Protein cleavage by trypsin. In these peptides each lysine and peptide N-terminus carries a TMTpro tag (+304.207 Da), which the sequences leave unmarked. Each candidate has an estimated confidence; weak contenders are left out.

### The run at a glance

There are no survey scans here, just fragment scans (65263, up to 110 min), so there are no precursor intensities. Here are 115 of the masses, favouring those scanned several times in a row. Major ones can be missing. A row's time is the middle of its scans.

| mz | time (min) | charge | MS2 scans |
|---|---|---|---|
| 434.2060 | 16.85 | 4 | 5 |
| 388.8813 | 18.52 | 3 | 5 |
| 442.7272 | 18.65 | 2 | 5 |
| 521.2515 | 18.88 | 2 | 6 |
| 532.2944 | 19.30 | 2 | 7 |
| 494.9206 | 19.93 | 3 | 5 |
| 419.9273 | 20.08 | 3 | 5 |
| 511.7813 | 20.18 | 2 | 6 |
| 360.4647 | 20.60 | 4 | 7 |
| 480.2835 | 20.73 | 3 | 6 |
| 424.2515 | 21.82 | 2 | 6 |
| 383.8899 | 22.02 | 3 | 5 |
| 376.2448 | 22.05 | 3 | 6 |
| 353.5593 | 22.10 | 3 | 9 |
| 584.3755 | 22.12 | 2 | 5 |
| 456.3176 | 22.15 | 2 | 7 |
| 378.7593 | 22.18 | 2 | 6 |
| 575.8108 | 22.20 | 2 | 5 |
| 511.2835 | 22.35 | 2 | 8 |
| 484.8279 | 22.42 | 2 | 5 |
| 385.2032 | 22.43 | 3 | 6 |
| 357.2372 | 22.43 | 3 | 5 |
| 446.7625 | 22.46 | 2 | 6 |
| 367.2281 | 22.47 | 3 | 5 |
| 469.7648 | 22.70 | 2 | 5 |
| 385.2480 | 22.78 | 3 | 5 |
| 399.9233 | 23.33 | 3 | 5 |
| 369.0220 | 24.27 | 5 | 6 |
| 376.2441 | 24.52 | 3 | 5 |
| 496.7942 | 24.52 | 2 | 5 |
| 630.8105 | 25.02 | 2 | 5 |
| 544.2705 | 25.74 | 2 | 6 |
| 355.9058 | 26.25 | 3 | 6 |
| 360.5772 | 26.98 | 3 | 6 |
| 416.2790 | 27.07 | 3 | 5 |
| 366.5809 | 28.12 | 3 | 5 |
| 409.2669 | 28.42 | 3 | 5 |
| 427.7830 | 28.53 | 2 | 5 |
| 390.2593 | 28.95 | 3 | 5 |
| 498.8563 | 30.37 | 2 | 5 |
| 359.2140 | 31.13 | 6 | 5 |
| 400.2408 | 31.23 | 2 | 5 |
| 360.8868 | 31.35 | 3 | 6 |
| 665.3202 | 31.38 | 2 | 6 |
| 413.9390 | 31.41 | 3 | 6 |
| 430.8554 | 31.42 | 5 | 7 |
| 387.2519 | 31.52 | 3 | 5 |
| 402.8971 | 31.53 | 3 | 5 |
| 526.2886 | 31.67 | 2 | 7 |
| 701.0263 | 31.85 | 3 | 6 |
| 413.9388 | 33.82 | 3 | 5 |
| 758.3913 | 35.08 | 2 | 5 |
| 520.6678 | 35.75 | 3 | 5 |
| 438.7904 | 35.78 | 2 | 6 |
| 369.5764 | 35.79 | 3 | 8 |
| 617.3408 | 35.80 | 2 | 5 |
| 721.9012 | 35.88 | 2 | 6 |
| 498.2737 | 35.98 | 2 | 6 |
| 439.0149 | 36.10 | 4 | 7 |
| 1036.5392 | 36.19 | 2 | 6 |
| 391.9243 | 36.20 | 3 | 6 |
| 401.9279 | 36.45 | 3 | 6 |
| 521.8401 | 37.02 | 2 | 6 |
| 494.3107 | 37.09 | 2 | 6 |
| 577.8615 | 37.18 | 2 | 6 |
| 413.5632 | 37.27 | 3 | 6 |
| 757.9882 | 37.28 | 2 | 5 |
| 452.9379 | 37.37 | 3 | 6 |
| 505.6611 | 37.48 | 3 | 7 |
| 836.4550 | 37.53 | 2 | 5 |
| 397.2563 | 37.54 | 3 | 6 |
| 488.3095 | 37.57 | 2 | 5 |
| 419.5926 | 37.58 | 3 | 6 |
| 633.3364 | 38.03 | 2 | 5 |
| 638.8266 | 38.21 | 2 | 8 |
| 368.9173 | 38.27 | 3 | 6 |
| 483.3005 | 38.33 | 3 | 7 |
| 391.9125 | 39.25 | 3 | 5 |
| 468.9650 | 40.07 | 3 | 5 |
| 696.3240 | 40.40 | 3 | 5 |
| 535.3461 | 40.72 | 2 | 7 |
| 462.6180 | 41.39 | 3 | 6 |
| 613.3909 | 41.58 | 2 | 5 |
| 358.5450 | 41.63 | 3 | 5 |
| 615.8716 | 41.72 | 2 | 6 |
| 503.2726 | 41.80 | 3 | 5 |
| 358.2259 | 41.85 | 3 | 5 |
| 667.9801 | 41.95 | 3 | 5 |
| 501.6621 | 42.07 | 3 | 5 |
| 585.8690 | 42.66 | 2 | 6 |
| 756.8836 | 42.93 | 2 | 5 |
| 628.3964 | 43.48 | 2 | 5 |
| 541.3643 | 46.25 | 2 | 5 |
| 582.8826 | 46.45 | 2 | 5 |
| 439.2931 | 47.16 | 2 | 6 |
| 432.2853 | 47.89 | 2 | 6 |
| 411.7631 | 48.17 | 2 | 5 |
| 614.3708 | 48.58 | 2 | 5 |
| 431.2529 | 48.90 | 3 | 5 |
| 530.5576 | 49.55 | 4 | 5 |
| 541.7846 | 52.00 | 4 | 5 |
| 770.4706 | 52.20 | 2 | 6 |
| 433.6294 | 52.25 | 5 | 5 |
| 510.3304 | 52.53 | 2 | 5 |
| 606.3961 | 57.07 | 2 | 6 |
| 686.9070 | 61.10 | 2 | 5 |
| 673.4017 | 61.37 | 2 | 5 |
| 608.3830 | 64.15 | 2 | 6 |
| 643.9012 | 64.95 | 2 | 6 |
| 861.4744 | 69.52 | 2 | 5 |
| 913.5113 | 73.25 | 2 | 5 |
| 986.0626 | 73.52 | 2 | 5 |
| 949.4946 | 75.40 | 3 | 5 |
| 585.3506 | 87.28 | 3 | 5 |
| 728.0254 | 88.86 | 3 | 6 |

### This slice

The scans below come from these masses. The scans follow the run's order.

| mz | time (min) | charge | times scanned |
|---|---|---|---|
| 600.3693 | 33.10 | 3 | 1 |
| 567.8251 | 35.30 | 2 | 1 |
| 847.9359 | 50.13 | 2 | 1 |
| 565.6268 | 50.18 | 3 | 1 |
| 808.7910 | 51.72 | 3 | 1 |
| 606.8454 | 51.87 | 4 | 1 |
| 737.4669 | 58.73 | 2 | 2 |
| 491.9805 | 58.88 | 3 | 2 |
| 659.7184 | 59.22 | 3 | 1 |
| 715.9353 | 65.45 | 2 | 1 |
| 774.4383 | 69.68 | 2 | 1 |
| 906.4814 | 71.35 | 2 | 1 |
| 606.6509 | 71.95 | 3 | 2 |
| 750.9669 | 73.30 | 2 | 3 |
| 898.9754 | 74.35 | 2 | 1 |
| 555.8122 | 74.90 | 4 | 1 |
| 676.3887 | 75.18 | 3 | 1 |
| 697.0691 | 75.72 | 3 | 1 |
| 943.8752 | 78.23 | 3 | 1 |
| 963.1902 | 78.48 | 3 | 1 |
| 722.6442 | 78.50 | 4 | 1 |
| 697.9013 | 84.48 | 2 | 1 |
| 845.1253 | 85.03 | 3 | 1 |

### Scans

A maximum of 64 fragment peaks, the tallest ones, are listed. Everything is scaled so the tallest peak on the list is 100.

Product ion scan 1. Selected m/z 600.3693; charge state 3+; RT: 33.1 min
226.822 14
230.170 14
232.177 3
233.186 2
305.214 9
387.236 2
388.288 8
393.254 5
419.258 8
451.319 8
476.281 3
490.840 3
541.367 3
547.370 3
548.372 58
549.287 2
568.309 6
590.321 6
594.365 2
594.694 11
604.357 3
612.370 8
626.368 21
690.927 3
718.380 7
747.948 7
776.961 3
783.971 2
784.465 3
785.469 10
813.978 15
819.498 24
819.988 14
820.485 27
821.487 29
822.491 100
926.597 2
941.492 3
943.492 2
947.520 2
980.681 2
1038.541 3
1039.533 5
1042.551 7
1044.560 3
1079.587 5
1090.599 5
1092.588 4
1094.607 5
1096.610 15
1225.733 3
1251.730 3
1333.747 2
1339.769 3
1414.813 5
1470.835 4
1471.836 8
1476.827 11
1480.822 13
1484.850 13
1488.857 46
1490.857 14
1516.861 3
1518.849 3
Fragment ions: 451.319 is y1 +K, 548.372 is y2 +P, 980.681 is y3 +K, 490.840 is y3^2, 541.367 is y4^2 +T, 690.927 is y7^2 +GNQ, 419.258 is b1 +N, 476.281 is b2 +G, 590.321 is b3 +N, 718.380 is b4 +Q, 1251.730 is b6 +TK, 626.368 is b6^2, 594.365 is precursor-H2O^3, 594.694 is precursor-NH3^3, 305.214 is intact tag
Possible peptides:
1. NGNQTKPK - confident, 99%

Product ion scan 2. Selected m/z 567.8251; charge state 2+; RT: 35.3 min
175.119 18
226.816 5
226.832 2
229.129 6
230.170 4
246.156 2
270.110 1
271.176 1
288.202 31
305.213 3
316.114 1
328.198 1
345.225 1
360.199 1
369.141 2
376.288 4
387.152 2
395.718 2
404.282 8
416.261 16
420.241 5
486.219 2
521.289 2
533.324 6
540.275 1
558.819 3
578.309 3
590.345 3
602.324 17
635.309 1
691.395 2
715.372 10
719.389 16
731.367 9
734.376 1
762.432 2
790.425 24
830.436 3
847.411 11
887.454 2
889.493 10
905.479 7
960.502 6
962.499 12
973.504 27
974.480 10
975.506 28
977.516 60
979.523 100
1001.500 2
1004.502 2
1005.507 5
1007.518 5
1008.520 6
Fragment ions: 175.119 is y1 +R, 246.156 is y2 +A, 345.225 is y3 +V, 416.261 is y4 +A, 602.324 is y6 +GE, 731.367 is y7 +E, 404.282 is b1 +V, 533.324 is b2 +E, 590.345 is b3 +G, 719.389 is b4 +E, 790.425 is b5 +A, 889.493 is b6 +V, 229.129 is y2-NH3, 328.198 is y3-NH3, 376.288 is a1, 691.395 is a4, 762.432 is a5, 558.819 is precursor-H2O^2, 316.114 is EGE internal, 387.152 is EGEA internal, 305.213 is intact tag
Possible peptides:
1. VEGEAVAR - confident, 99%

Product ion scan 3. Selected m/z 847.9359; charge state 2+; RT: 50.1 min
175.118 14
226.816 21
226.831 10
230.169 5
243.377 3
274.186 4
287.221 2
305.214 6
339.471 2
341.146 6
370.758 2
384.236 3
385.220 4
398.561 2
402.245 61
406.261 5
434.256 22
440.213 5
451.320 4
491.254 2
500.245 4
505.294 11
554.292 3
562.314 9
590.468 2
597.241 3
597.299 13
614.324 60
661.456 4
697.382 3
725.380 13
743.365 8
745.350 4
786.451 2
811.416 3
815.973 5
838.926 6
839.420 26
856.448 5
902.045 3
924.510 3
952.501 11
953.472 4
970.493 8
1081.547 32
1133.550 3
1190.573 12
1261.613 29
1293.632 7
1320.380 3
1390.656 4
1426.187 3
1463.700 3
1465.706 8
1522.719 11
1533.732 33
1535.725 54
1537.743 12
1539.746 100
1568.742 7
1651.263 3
Fragment ions: 175.118 is y1 +R, 274.186 is y2 +V, 402.245 is y3 +Q, 614.324 is y5 +PD, 743.365 is y6 +E, 856.448 is y7 +I, 970.493 is y8 +N, 1133.550 is y9 +Y, 1190.573 is y10 +G, 1261.613 is y11 +A, 434.256 is b1 +E, 505.294 is b2 +A, 562.314 is b3 +G, 725.380 is b4 +Y, 839.420 is b5 +N, 952.501 is b6 +I, 1081.547 is b7 +E, 1293.632 is b9 +PD, 384.236 is y3-H2O, 385.220 is y3-NH3, 500.245 is y4-NH3, 597.299 is y5-NH3, 953.472 is y8-NH3, 406.261 is a1, 697.382 is a4, 924.510 is a6, 838.926 is precursor-H2O^2, 341.146 is PDQ internal, 440.213 is PDQV internal, 305.214 is intact tag
Possible peptides:
1. EAGYNIEPDQVR - confident, 99%

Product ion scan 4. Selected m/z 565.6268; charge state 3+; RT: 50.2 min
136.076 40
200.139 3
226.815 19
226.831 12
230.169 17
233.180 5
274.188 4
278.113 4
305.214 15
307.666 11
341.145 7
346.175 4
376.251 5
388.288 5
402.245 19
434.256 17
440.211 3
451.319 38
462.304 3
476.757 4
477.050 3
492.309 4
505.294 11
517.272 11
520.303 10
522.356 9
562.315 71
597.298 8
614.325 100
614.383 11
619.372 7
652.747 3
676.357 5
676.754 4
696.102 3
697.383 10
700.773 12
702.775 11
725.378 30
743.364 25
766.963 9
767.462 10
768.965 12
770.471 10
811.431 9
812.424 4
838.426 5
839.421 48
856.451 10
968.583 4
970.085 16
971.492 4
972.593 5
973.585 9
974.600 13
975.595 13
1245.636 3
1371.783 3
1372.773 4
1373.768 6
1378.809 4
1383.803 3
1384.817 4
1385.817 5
The same neutral mass as scan 3, in a different charge state and at about the same time. Shared peaks include that scan's b3, b4, b5, y2, y3, y5, y6 and y7.
Fragment ions: 274.188 is y2 +VR, 402.245 is y3 +Q, 517.272 is y4 +D, 614.325 is y5 +P, 307.666 is y5^2, 743.364 is y6 +E, 856.451 is y7 +I, 434.256 is b1 +E, 505.294 is b2 +A, 562.315 is b3 +G, 725.378 is b4 +Y, 839.421 is b5 +N, 597.298 is y5-NH3, 697.383 is a4, 811.431 is a5, 278.113 is YN internal, 341.145 is PDQ internal, 440.211 is PDQV internal, 136.076 is immonium Y, 305.214 is intact tag
Possible peptides:
1. EAGYNIEPDQVR - confident, 99%

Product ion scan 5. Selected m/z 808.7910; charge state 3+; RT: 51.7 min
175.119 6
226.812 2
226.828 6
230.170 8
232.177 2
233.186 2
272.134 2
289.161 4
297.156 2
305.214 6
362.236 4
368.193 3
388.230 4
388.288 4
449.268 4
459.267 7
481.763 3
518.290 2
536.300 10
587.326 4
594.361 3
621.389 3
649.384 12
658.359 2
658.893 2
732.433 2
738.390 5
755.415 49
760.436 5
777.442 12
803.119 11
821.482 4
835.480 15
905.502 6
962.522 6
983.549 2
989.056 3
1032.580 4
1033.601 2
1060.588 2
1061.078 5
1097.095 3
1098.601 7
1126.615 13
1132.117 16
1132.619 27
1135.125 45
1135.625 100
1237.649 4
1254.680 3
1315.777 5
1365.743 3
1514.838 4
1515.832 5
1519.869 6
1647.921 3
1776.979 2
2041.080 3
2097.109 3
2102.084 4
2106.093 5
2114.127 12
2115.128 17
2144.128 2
Fragment ions: 175.119 is y1 +R, 289.161 is y2 +N, 388.230 is y3 +V, 459.267 is y4 +A, 587.326 is y5 +Q, 658.359 is y6 +A, 755.415 is y7 +P, 594.361 is y8^2 +K, 1315.777 is y9 +Q, 1519.869 is y11 +GF, 760.436 is y11^2, 1647.921 is y12 +Q, 362.236 is b1 +G, 449.268 is b2 +S, 536.300 is b3 +S, 649.384 is b4 +L, 777.442 is b5 +Q, 905.502 is b6 +Q, 962.522 is b7 +G, 1237.649 is b9 +FQ, 835.480 is b10^2 +K, 983.549 is b13^2 +PAQ, 272.134 is y2-NH3, 738.390 is y7-NH3, 518.290 is b3-H2O, 621.389 is a4, 803.119 is precursor-NH3^3, 297.156 is PAQ internal, 368.193 is PAQA internal, 305.214 is intact tag
Possible peptides:
1. GSSLQQGFQKPAQAVNR - confident, 99%

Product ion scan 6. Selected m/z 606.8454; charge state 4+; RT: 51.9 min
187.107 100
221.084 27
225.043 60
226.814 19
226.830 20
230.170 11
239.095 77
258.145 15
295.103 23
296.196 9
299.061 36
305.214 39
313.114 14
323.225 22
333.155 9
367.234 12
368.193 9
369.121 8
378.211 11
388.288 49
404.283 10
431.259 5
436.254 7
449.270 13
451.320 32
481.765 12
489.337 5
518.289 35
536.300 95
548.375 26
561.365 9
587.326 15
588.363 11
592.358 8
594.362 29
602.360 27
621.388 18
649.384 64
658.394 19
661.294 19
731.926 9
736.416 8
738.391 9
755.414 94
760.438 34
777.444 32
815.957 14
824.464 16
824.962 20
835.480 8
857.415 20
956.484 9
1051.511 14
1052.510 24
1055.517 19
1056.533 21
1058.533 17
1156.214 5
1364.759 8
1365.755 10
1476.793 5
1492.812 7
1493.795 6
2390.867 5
The same neutral mass as scan 5, at another charge and at about the same time. The peaks in common include scan 5's b3, b4, b5, b10^2, y5, y7, y8^2 and y11^2.
Fragment ions: 587.326 is y5, 755.414 is y7 +PA, 378.211 is y7^2, 594.362 is y8^2 +K, 658.394 is y9^2 +Q, 731.926 is y10^2 +F, 760.438 is y11^2 +G, 824.464 is y12^2 +Q, 449.270 is b2 +GS, 536.300 is b3 +S, 649.384 is b4 +L, 777.444 is b5 +Q, 835.480 is b10^2, 738.391 is y7-NH3, 815.957 is y12-NH3^2, 431.259 is b2-H2O, 518.289 is b3-H2O, 621.388 is a4, 333.155 is QGF internal, 368.193 is PAQA internal, 305.214 is intact tag, 824.962 is y12^2+i
Possible peptides:
1. GSSLQQGFQKPAQAVNR - confident, 99%

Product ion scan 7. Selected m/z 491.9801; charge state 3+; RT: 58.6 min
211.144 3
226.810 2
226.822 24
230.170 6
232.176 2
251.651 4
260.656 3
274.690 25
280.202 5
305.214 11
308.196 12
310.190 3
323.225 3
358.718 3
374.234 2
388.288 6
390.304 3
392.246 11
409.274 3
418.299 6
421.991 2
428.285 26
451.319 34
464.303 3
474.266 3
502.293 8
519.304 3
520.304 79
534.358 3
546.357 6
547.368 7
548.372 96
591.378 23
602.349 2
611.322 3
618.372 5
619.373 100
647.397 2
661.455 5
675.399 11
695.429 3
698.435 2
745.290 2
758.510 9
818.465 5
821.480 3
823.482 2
Fragment ions: 451.319 is y1 +K, 548.372 is y2 +P, 274.690 is y2^2, 661.455 is y3 +L, 758.510 is y4 +P, 428.285 is y5^2 +P, 392.246 is b1 +S, 520.304 is b2 +Q, 619.373 is b3 +V, 502.293 is b2-H2O, 602.349 is b3-NH3, 591.378 is a3, 211.144 is PL internal, 308.196 is PPL internal, 305.214 is intact tag
Possible peptides:
1. SQVPPLPK - confident, 99%

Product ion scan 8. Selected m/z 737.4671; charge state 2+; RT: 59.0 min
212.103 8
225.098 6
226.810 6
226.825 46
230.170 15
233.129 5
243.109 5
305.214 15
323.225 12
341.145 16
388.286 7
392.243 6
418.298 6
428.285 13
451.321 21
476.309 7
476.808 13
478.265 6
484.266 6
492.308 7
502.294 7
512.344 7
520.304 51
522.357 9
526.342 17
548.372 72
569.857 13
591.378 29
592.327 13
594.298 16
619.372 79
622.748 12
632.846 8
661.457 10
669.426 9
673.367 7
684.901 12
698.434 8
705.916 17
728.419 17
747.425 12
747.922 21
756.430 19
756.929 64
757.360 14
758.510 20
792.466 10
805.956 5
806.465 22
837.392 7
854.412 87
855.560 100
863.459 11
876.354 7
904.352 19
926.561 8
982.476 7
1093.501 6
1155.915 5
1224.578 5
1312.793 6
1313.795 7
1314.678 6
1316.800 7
The same neutral mass as scan 7, in a different charge state and at about the same time. Shared peaks include that scan's b1, b2, b3, y1, y2, y3, y4 and y5^2.
Fragment ions: 451.321 is y1 +K, 548.372 is y2 +P, 661.457 is y3 +L, 758.510 is y4 +P, 855.560 is y5 +P, 428.285 is y5^2, 392.243 is b1 +S, 520.304 is b2 +Q, 619.372 is b3 +V, 926.561 is b6 +PPL, 502.294 is b2-H2O, 492.308 is a2, 591.378 is a3, 305.214 is intact tag
Possible peptides:
1. SQVPPLPK - confident, 99%

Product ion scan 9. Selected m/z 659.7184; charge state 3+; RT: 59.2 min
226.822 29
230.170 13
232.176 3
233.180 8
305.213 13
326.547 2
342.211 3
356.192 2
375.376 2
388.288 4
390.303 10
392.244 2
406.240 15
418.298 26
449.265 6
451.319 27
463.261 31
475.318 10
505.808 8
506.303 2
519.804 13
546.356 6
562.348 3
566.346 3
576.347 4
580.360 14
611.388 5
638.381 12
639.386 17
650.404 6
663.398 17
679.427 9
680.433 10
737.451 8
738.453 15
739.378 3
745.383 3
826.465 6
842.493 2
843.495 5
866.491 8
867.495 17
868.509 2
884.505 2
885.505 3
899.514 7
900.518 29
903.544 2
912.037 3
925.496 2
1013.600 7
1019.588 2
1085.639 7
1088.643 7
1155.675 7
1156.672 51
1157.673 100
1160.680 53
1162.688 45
Fragment ions: 451.319 is y1 +K, 566.346 is y2 +D, 663.398 is y3 +P, 826.465 is y4 +Y, 418.298 is b1 +L, 546.356 is b2 +Q, 342.211 is b3^2 +H, 406.240 is b4^2 +Q, 463.261 is b5^2 +N, 519.804 is b6^2 +L, 576.347 is b7^2 +L, 390.303 is a1, 356.192 is QNL internal, 305.213 is intact tag
Possible peptides:
1. LQHQNLLYPDK - confident, 99%

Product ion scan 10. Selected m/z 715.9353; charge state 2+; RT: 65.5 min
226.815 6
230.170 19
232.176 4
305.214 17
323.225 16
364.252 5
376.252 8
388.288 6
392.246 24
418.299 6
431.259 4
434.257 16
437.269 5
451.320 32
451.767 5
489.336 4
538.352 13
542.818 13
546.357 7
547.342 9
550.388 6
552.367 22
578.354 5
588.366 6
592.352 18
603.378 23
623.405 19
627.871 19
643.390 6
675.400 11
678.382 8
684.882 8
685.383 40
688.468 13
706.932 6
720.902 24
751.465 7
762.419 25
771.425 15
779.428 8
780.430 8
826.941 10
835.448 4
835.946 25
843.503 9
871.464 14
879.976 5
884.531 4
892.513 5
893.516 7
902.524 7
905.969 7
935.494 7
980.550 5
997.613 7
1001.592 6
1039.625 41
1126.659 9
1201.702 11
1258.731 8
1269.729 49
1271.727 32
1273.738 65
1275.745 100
Fragment ions: 643.390 is y7, 843.503 is y9 +SI, 1039.625 is y11 +PV, 392.246 is b1 +S, 588.366 is b3 +PV, 675.400 is b4 +S, 902.524 is b7 +IGG, 1001.592 is b8 +V, 364.252 is a1, 706.932 is precursor-H2O^2, 305.214 is intact tag
Possible peptides:
1. SPVSIGGVVVGR - fairly confident, 90%

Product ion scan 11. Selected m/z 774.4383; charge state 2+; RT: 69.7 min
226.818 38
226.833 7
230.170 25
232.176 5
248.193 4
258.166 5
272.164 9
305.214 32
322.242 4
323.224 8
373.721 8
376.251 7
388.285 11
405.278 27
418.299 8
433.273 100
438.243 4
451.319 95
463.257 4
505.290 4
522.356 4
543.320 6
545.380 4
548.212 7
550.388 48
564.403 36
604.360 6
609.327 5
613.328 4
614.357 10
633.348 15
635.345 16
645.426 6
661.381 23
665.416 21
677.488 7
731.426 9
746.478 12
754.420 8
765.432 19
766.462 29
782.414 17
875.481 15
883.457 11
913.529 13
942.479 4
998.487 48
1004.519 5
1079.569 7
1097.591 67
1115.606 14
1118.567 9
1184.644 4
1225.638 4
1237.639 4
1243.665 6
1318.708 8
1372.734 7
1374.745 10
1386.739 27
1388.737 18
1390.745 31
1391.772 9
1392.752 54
Fragment ions: 451.319 is y1 +K, 550.388 is y2 +V, 665.416 is y3 +D, 766.462 is y4 +T, 913.529 is y5 +F, 1115.606 is y6 +W(ox), 433.273 is b1 +Q, 635.345 is b2 +W(ox), 782.414 is b3 +F, 883.457 is b4 +T, 998.487 is b5 +D, 1097.591 is y6-H2O, 405.278 is a1, 754.420 is a3, 765.432 is precursor-H2O^2, 305.214 is intact tag
Possible peptides:
1. QW(ox)FTDVK - fairly confident, 90%

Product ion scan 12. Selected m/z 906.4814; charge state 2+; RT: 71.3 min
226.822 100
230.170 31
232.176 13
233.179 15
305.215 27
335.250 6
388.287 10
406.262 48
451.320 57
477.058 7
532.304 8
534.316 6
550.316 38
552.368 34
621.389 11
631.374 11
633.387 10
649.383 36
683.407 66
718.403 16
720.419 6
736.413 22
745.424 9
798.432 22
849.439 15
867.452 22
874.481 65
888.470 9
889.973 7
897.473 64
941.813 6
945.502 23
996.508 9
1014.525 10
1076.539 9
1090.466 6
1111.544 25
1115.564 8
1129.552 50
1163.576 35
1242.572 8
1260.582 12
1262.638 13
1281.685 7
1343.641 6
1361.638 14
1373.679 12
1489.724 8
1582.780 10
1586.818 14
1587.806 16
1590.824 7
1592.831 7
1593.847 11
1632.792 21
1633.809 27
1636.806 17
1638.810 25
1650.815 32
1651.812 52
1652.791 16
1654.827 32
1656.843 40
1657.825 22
Fragment ions: 451.320 is y1 +K, 552.368 is y2 +T, 683.407 is y3 +M, 798.432 is y4 +D, 945.502 is y5 +F, 406.262 is b1 +T, 534.316 is b2 +Q, 633.387 is b3 +V, 720.419 is b4 +S, 867.452 is b5 +M(ox), 1014.525 is b6 +F, 1129.552 is b7 +D, 1260.582 is b8 +M, 1361.638 is b9 +T, 1115.564 is y7-CH4SO, 849.439 is b5-H2O, 996.508 is b6-H2O, 1111.544 is b7-H2O, 1242.572 is b8-H2O, 1343.641 is b9-H2O, 874.481 is precursor-CH4SO^2, 897.473 is precursor-H2O^2, 305.215 is intact tag
Possible peptides:
1. TQVSM(ox)FDMTK - confident, 99%

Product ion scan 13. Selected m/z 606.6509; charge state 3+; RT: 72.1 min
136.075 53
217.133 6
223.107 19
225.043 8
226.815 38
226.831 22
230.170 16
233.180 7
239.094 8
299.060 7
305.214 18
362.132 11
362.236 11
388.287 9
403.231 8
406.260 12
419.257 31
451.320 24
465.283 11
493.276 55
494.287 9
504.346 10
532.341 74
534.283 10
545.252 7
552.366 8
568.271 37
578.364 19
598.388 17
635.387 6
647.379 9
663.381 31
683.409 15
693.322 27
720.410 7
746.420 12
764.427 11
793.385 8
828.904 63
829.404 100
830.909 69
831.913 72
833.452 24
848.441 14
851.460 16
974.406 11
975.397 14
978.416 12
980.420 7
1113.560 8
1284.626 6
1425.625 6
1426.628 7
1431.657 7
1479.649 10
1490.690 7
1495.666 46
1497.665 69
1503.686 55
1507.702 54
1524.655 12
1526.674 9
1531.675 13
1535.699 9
Fragment ions: 451.320 is y1 +K, 552.366 is y2 +T, 683.409 is y3 +M, 1284.626 is y8, 406.260 is b1 +T, 851.460 is b5, 833.452 is b5-H2O, 305.214 is intact tag
Possible peptides:
1. TQVSMFDMTK, carrying a sodium ion in place of a proton (+21.982 Da) at an undetermined site - tentative, 40%

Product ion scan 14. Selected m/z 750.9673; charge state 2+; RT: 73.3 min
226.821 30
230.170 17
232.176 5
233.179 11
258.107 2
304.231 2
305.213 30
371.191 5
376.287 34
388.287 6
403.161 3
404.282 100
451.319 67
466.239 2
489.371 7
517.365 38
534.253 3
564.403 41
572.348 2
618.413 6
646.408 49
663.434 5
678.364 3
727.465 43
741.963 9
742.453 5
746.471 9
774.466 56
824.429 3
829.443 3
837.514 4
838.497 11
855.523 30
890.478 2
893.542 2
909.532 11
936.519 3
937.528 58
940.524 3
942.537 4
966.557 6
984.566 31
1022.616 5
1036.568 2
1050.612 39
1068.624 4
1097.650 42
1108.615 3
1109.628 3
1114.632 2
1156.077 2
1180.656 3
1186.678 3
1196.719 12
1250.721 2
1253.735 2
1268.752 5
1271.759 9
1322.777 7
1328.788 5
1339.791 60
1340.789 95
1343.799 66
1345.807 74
Fragment ions: 451.319 is y1 +K, 564.403 is y2 +L, 727.465 is y3 +Y, 855.523 is y4 +Q, 984.566 is y5 +E, 1097.650 is y6 +I, 404.282 is b1 +V, 517.365 is b2 +I, 646.408 is b3 +E, 774.466 is b4 +Q, 937.528 is b5 +Y, 1050.612 is b6 +L, 837.514 is y4-H2O, 838.497 is y4-NH3, 966.557 is y5-H2O, 376.287 is a1, 489.371 is a2, 618.413 is a3, 746.471 is a4, 909.532 is a5, 1022.616 is a6, 741.963 is precursor-H2O^2, 742.453 is precursor-NH3^2, 258.107 is EQ internal, 371.191 is IEQ internal, 534.253 is IEQY internal, 305.213 is intact tag
Possible peptides:
1. VIEQYLK - confident, 99%

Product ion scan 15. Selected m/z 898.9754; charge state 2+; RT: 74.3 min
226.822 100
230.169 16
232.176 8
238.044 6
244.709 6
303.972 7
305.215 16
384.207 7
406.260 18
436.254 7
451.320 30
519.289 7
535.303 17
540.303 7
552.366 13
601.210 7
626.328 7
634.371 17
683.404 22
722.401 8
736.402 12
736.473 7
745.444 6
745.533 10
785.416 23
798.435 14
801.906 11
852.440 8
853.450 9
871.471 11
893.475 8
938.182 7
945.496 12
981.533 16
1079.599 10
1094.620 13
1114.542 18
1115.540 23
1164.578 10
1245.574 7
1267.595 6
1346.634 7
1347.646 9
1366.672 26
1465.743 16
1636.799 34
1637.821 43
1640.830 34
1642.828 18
Against scan 12, this peptide measures about 15.01 Da lighter. Recurring here: that scan's b1, y1, y2, y3, y4 and y5. Moved by the same mass: that scan's b5 to 852.440, b7 to 1114.542, b8 to 1245.574, b9 to 1346.634.
Fragment ions: 451.320 is y1 +K, 552.366 is y2 +T, 683.404 is y3 +M, 798.435 is y4 +D, 945.496 is y5 +F, 406.260 is b1 +T, 535.303 is b2 +Q(deam), 634.371 is b3 +V, 852.440 is b5 +SM, 1114.542 is b7 +FD, 1245.574 is b8 +M, 1346.634 is b9 +T, 305.215 is intact tag, 1115.540 is b7+i, 1347.646 is b9+i
Possible peptides:
1. TQ(deam)VSMFDMTK - confident, 99%

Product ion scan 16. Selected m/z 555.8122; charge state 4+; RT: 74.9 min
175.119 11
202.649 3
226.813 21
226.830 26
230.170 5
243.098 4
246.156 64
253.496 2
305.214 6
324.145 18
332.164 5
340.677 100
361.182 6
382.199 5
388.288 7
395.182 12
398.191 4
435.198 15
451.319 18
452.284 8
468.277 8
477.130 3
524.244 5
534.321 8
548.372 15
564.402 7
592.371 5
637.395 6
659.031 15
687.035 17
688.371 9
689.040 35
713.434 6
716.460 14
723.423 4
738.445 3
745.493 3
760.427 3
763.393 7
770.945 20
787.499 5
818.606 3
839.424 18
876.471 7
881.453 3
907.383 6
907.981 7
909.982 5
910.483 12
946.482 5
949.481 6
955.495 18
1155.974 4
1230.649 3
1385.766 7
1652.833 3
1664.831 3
Fragment ions: 175.119 is y1 +R, 246.156 is y2 +A, 361.182 is y3 +D, 340.677 is y5^2 +YR, 398.191 is y6^2 +D, 452.284 is b1 +F, 592.371 is b5^2, 713.434 is b7^2 +LE, 770.945 is b8^2 +D, 659.031 is b11^3 +YRD, 332.164 is y5-NH3^2, 907.383 is y7-NH3, 876.471 is y12-NH3^2, 435.198 is DYR internal, 305.214 is intact tag
Possible peptides:
1. FLDKALEDYRDAR - confident, 99%

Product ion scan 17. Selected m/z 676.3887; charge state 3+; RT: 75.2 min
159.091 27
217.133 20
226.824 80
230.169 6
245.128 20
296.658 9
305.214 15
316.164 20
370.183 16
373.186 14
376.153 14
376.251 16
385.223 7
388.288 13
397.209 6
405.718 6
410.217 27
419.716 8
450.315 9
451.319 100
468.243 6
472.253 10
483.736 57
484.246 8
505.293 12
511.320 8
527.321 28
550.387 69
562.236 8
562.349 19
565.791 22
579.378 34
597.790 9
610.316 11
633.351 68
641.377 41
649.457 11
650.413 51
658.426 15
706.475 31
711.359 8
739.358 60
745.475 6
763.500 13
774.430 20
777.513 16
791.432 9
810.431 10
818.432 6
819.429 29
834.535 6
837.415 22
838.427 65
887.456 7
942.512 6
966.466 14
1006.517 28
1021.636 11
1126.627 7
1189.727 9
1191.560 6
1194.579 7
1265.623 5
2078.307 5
Fragment ions: 451.319 is y1 +K, 550.387 is y2 +V, 649.457 is y3 +V, 706.475 is y4 +G, 777.513 is y5 +A, 1021.636 is y7 +PF, 511.320 is y7^2, 1189.727 is y9 +PA, 376.251 is b1 +A, 610.316 is b3 +SM(ox), 739.358 is b4 +E, 838.427 is b5 +V, 1006.517 is b7 +PA, 774.430 is y12-NH3^2, 942.512 is b7-CH4SO, 810.431 is a5, 316.164 is APF internal, 373.186 is PFAG internal, 376.153 is M(ox)EV internal, 397.209 is EVPA internal, 472.253 is PFAGV internal, 305.214 is intact tag
Possible peptides:
1. ASM(ox)EVPAPFAGVVK - confident, 99%
Another precursor seems to contribute: AEQWM(ox)LDALAQK [z=3] - 505.293 is b2, 579.378 is y2, 633.351 is b3, 650.413 is y3, 763.500 is y4, 819.429 is b4, 834.535 is y5, 966.466 is b5, 1194.579 is b7

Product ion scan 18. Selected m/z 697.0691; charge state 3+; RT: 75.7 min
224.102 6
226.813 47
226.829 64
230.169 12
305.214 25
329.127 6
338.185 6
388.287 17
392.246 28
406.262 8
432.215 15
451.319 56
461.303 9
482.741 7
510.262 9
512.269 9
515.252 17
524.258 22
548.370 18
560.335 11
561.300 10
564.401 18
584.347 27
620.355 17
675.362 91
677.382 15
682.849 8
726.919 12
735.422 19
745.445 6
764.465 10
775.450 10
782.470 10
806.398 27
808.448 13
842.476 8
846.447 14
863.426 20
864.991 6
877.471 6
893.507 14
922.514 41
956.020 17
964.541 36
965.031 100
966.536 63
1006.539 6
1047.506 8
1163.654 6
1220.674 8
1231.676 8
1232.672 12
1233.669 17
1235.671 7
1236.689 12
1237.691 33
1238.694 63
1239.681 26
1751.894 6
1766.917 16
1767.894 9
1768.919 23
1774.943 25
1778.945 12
Fragment ions: 922.514 is y7, 735.422 is y9^2 +KD, 842.476 is y11^2 +VD, 406.262 is b1 +T, 620.355 is b3 +VD, 584.347 is b5^2 +KD, 677.382 is b6^2 +W, 726.919 is b7^2 +V, 808.448 is b8^2 +Y, 864.991 is b9^2 +I, 510.262 is y8-H2O^2, 305.214 is intact tag
Possible peptides:
1. TVDKDWVYIVSR - fairly confident, 90%

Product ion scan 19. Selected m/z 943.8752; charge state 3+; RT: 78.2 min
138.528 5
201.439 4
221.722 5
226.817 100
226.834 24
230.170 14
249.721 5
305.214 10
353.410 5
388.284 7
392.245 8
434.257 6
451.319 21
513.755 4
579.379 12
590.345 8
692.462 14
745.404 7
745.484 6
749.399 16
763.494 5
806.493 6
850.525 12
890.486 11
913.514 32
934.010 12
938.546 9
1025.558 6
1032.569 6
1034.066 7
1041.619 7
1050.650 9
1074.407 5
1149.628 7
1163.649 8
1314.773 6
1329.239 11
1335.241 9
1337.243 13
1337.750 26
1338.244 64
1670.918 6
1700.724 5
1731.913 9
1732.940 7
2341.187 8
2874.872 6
Fragment ions: 451.319 is y1 +K, 579.379 is y2 +Q, 692.462 is y3 +L, 763.494 is y4 +A, 850.525 is y5 +S, 1050.650 is y7 +SI, 590.345 is y8^2 +E, 806.493 is y9^2 +K, 392.245 is b1 +S, 749.399 is b4 +LED, 890.486 is b11^2, 934.010 is b12^2 +S, 1034.066 is b14^2 +IS, 745.484 is y4-H2O, 1025.558 is b14-NH3^2, 305.214 is intact tag
Possible peptides:
1. SLEDNGNAIKESISALQK - confident, 99%

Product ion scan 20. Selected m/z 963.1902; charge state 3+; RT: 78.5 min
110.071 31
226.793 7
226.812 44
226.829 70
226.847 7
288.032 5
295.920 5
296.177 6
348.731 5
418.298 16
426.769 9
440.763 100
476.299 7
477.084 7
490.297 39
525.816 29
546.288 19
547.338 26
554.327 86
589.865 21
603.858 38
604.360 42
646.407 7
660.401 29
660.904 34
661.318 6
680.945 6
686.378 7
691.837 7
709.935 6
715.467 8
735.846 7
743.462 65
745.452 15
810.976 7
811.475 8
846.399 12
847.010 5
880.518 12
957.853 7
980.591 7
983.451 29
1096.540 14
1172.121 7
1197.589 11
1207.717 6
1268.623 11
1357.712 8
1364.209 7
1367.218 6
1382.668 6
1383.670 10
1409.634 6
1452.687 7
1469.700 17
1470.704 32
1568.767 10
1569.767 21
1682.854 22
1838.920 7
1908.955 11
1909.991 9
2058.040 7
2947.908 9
Fragment ions: 546.288 is y4, 661.318 is y5 +D, 846.399 is y7 +NA, 983.451 is y8 +H, 1096.540 is y9 +L, 1197.589 is y10 +T, 1268.623 is y11 +A, 1382.668 is y12 +N, 691.837 is y12^2, 1469.700 is y13 +S, 1568.767 is y14 +V, 1908.955 is y18, 418.298 is b1 +L, 547.338 is b2 +E, 743.462 is b4 +PV, 880.518 is b5 +H, 440.763 is b5^2, 490.297 is b6^2 +V, 525.816 is b7^2 +A, 554.327 is b8^2 +G, 603.858 is b9^2 +V, 660.401 is b10^2 +L, 709.935 is b11^2 +V, 1452.687 is y13-NH3, 715.467 is a4, 110.071 is immonium H, 604.360 is b9^2+i, 660.904 is b10^2+i, 1383.670 is y12+i
Possible peptides:
1. LEPVHVAGVLVSNATLHNADEIER - confident, 99%

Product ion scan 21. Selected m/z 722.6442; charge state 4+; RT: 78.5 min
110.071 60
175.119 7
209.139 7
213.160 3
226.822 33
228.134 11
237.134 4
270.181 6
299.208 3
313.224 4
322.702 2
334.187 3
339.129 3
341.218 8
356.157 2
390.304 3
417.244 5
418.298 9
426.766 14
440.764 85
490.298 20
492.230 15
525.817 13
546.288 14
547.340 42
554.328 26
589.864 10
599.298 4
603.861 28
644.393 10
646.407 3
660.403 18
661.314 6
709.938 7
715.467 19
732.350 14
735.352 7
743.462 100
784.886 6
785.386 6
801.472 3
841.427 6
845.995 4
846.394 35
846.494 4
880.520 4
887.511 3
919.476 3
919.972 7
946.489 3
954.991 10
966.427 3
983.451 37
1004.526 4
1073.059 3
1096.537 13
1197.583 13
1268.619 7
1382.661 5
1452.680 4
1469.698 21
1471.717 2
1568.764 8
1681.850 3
The same neutral mass as scan 20, in a different charge state and at about the same time. The peaks in common include that scan's y7, y8, y9, y10, y11, y12, y13 and y14.
Fragment ions: 175.119 is y1 +R, 417.244 is y3 +IE, 546.288 is y4 +E, 661.314 is y5 +D, 732.350 is y6 +A, 846.394 is y7 +N, 983.451 is y8 +H, 492.230 is y8^2, 1096.537 is y9 +L, 1197.583 is y10 +T, 599.298 is y10^2, 1268.619 is y11 +A, 1382.661 is y12 +N, 1469.698 is y13 +S, 735.352 is y13^2, 1568.764 is y14 +V, 784.886 is y14^2, 1681.850 is y15 +L, 841.427 is y15^2, 919.476 is y17^2 +GV, 954.991 is y18^2 +A, 1004.526 is y19^2 +V, 1073.059 is y20^2 +H, 418.298 is b1 +L, 547.340 is b2 +E, 644.393 is b3 +P, 743.462 is b4 +V, 880.520 is b5 +H, 440.764 is b5^2, 490.298 is b6^2 +V, 525.817 is b7^2 +A, 554.328 is b8^2 +G, 603.861 is b9^2 +V, 660.403 is b10^2 +L, 709.938 is b11^2 +V, 845.995 is b14^2 +SNA, 966.427 is y8-NH3, 1452.680 is y13-NH3, 801.472 is b13-H2O^2, 887.511 is b15-H2O^2, 390.304 is a1, 715.467 is a4, 209.139 is VH-CO internal, 213.160 is VL internal, 228.134 is VAG internal, 237.134 is VH internal, 270.181 is GVL internal, 334.187 is PVH internal, 341.218 is AGVL internal, 110.071 is immonium H, 785.386 is y14^2+i, 846.494 is b14^2+i, 919.972 is y17^2+i
Possible peptides:
1. LEPVHVAGVLVSNATLHNADEIER - confident, 99%

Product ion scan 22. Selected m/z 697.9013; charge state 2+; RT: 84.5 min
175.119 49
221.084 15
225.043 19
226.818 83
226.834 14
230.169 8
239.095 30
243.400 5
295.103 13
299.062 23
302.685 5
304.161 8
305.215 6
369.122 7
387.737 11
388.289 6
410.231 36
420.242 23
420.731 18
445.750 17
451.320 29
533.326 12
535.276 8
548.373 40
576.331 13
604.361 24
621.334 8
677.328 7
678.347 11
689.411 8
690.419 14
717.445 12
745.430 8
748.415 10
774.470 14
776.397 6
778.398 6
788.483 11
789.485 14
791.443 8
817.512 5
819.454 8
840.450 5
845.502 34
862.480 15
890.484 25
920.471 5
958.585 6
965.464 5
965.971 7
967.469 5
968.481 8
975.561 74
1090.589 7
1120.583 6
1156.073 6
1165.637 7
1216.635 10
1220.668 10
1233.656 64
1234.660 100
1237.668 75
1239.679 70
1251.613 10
Fragment ions: 175.119 is y1 +R, 621.334 is y5, 678.347 is y6 +G, 791.443 is y7 +L, 862.480 is y8 +A, 975.561 is y9 +I, 420.242 is b1 +D, 533.326 is b2 +I, 604.361 is b3 +A, 717.445 is b4 +L, 774.470 is b5 +G, 845.502 is b6 +A, 958.585 is b7 +L, 1220.668 is b9 +FD, 817.512 is a6, 305.215 is intact tag
Possible peptides:
1. DIALGALFDR - confident, 99%

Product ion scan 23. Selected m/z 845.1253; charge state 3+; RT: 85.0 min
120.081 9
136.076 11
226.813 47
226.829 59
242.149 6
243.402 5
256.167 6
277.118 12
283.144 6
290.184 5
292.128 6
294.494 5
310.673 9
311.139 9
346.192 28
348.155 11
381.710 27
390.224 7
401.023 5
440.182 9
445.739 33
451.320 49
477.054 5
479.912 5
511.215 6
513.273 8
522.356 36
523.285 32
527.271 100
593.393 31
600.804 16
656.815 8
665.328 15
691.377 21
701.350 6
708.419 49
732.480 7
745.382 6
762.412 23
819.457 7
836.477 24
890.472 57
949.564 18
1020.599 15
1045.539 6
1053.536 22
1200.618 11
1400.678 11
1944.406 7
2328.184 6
Fragment ions: 451.320 is y1 +K, 522.356 is y2 +A, 593.393 is y3 +A, 708.419 is y4 +D, 836.477 is y5 +Q, 949.564 is y6 +L, 1020.599 is y7 +A, 523.285 is b2 +AM(ox), 691.377 is b4 +PA, 762.412 is b5 +A, 890.472 is b6 +Q, 1053.536 is b7 +Y, 1400.678 is b10 +FEA, 819.457 is y5-NH3, 242.149 is LQ internal, 256.167 is AIA internal, 277.118 is FE internal, 283.144 is YF-CO internal, 292.128 is QY internal, 311.139 is YF internal, 348.155 is FEA internal, 440.182 is YFE internal, 511.215 is YFEA internal, 120.081 is immonium F, 136.076 is immonium Y
Possible peptides:
1. AM(ox)PAAQYFEAIALQDAAK - confident, 99%

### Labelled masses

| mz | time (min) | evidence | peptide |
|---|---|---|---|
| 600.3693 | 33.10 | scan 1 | NGNQTKPK |
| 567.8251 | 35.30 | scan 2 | VEGEAVAR |
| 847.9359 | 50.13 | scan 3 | EAGYNIEPDQVR |
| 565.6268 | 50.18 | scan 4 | EAGYNIEPDQVR |
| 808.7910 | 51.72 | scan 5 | GSSLQQGFQKPAQAVNR |
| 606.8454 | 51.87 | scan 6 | GSSLQQGFQKPAQAVNR |
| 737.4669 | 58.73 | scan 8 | SQVPPLPK |
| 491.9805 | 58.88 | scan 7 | SQVPPLPK |
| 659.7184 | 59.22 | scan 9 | LQHQNLLYPDK |
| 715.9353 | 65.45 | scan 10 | SPVSIGGVVVGR |
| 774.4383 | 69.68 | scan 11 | QW(ox)FTDVK |
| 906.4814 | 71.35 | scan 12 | TQVSM(ox)FDMTK |
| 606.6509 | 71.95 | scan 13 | TQVSMFDMTK and a sodium ion in place of a proton (+21.982 Da), position not fixed by the fragments (only a guess) |
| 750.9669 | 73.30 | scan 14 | VIEQYLK |
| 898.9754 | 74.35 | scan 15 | TQ(deam)VSMFDMTK |
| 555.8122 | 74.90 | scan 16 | FLDKALEDYRDAR |
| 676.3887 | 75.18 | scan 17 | ASM(ox)EVPAPFAGVVK |
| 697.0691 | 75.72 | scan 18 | TVDKDWVYIVSR |
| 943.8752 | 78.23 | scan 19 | SLEDNGNAIKESISALQK |
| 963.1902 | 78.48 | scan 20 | LEPVHVAGVLVSNATLHNADEIER |
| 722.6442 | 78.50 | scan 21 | LEPVHVAGVLVSNATLHNADEIER |
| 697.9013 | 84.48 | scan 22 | DIALGALFDR |
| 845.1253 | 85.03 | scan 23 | AM(ox)PAAQYFEAIALQDAAK |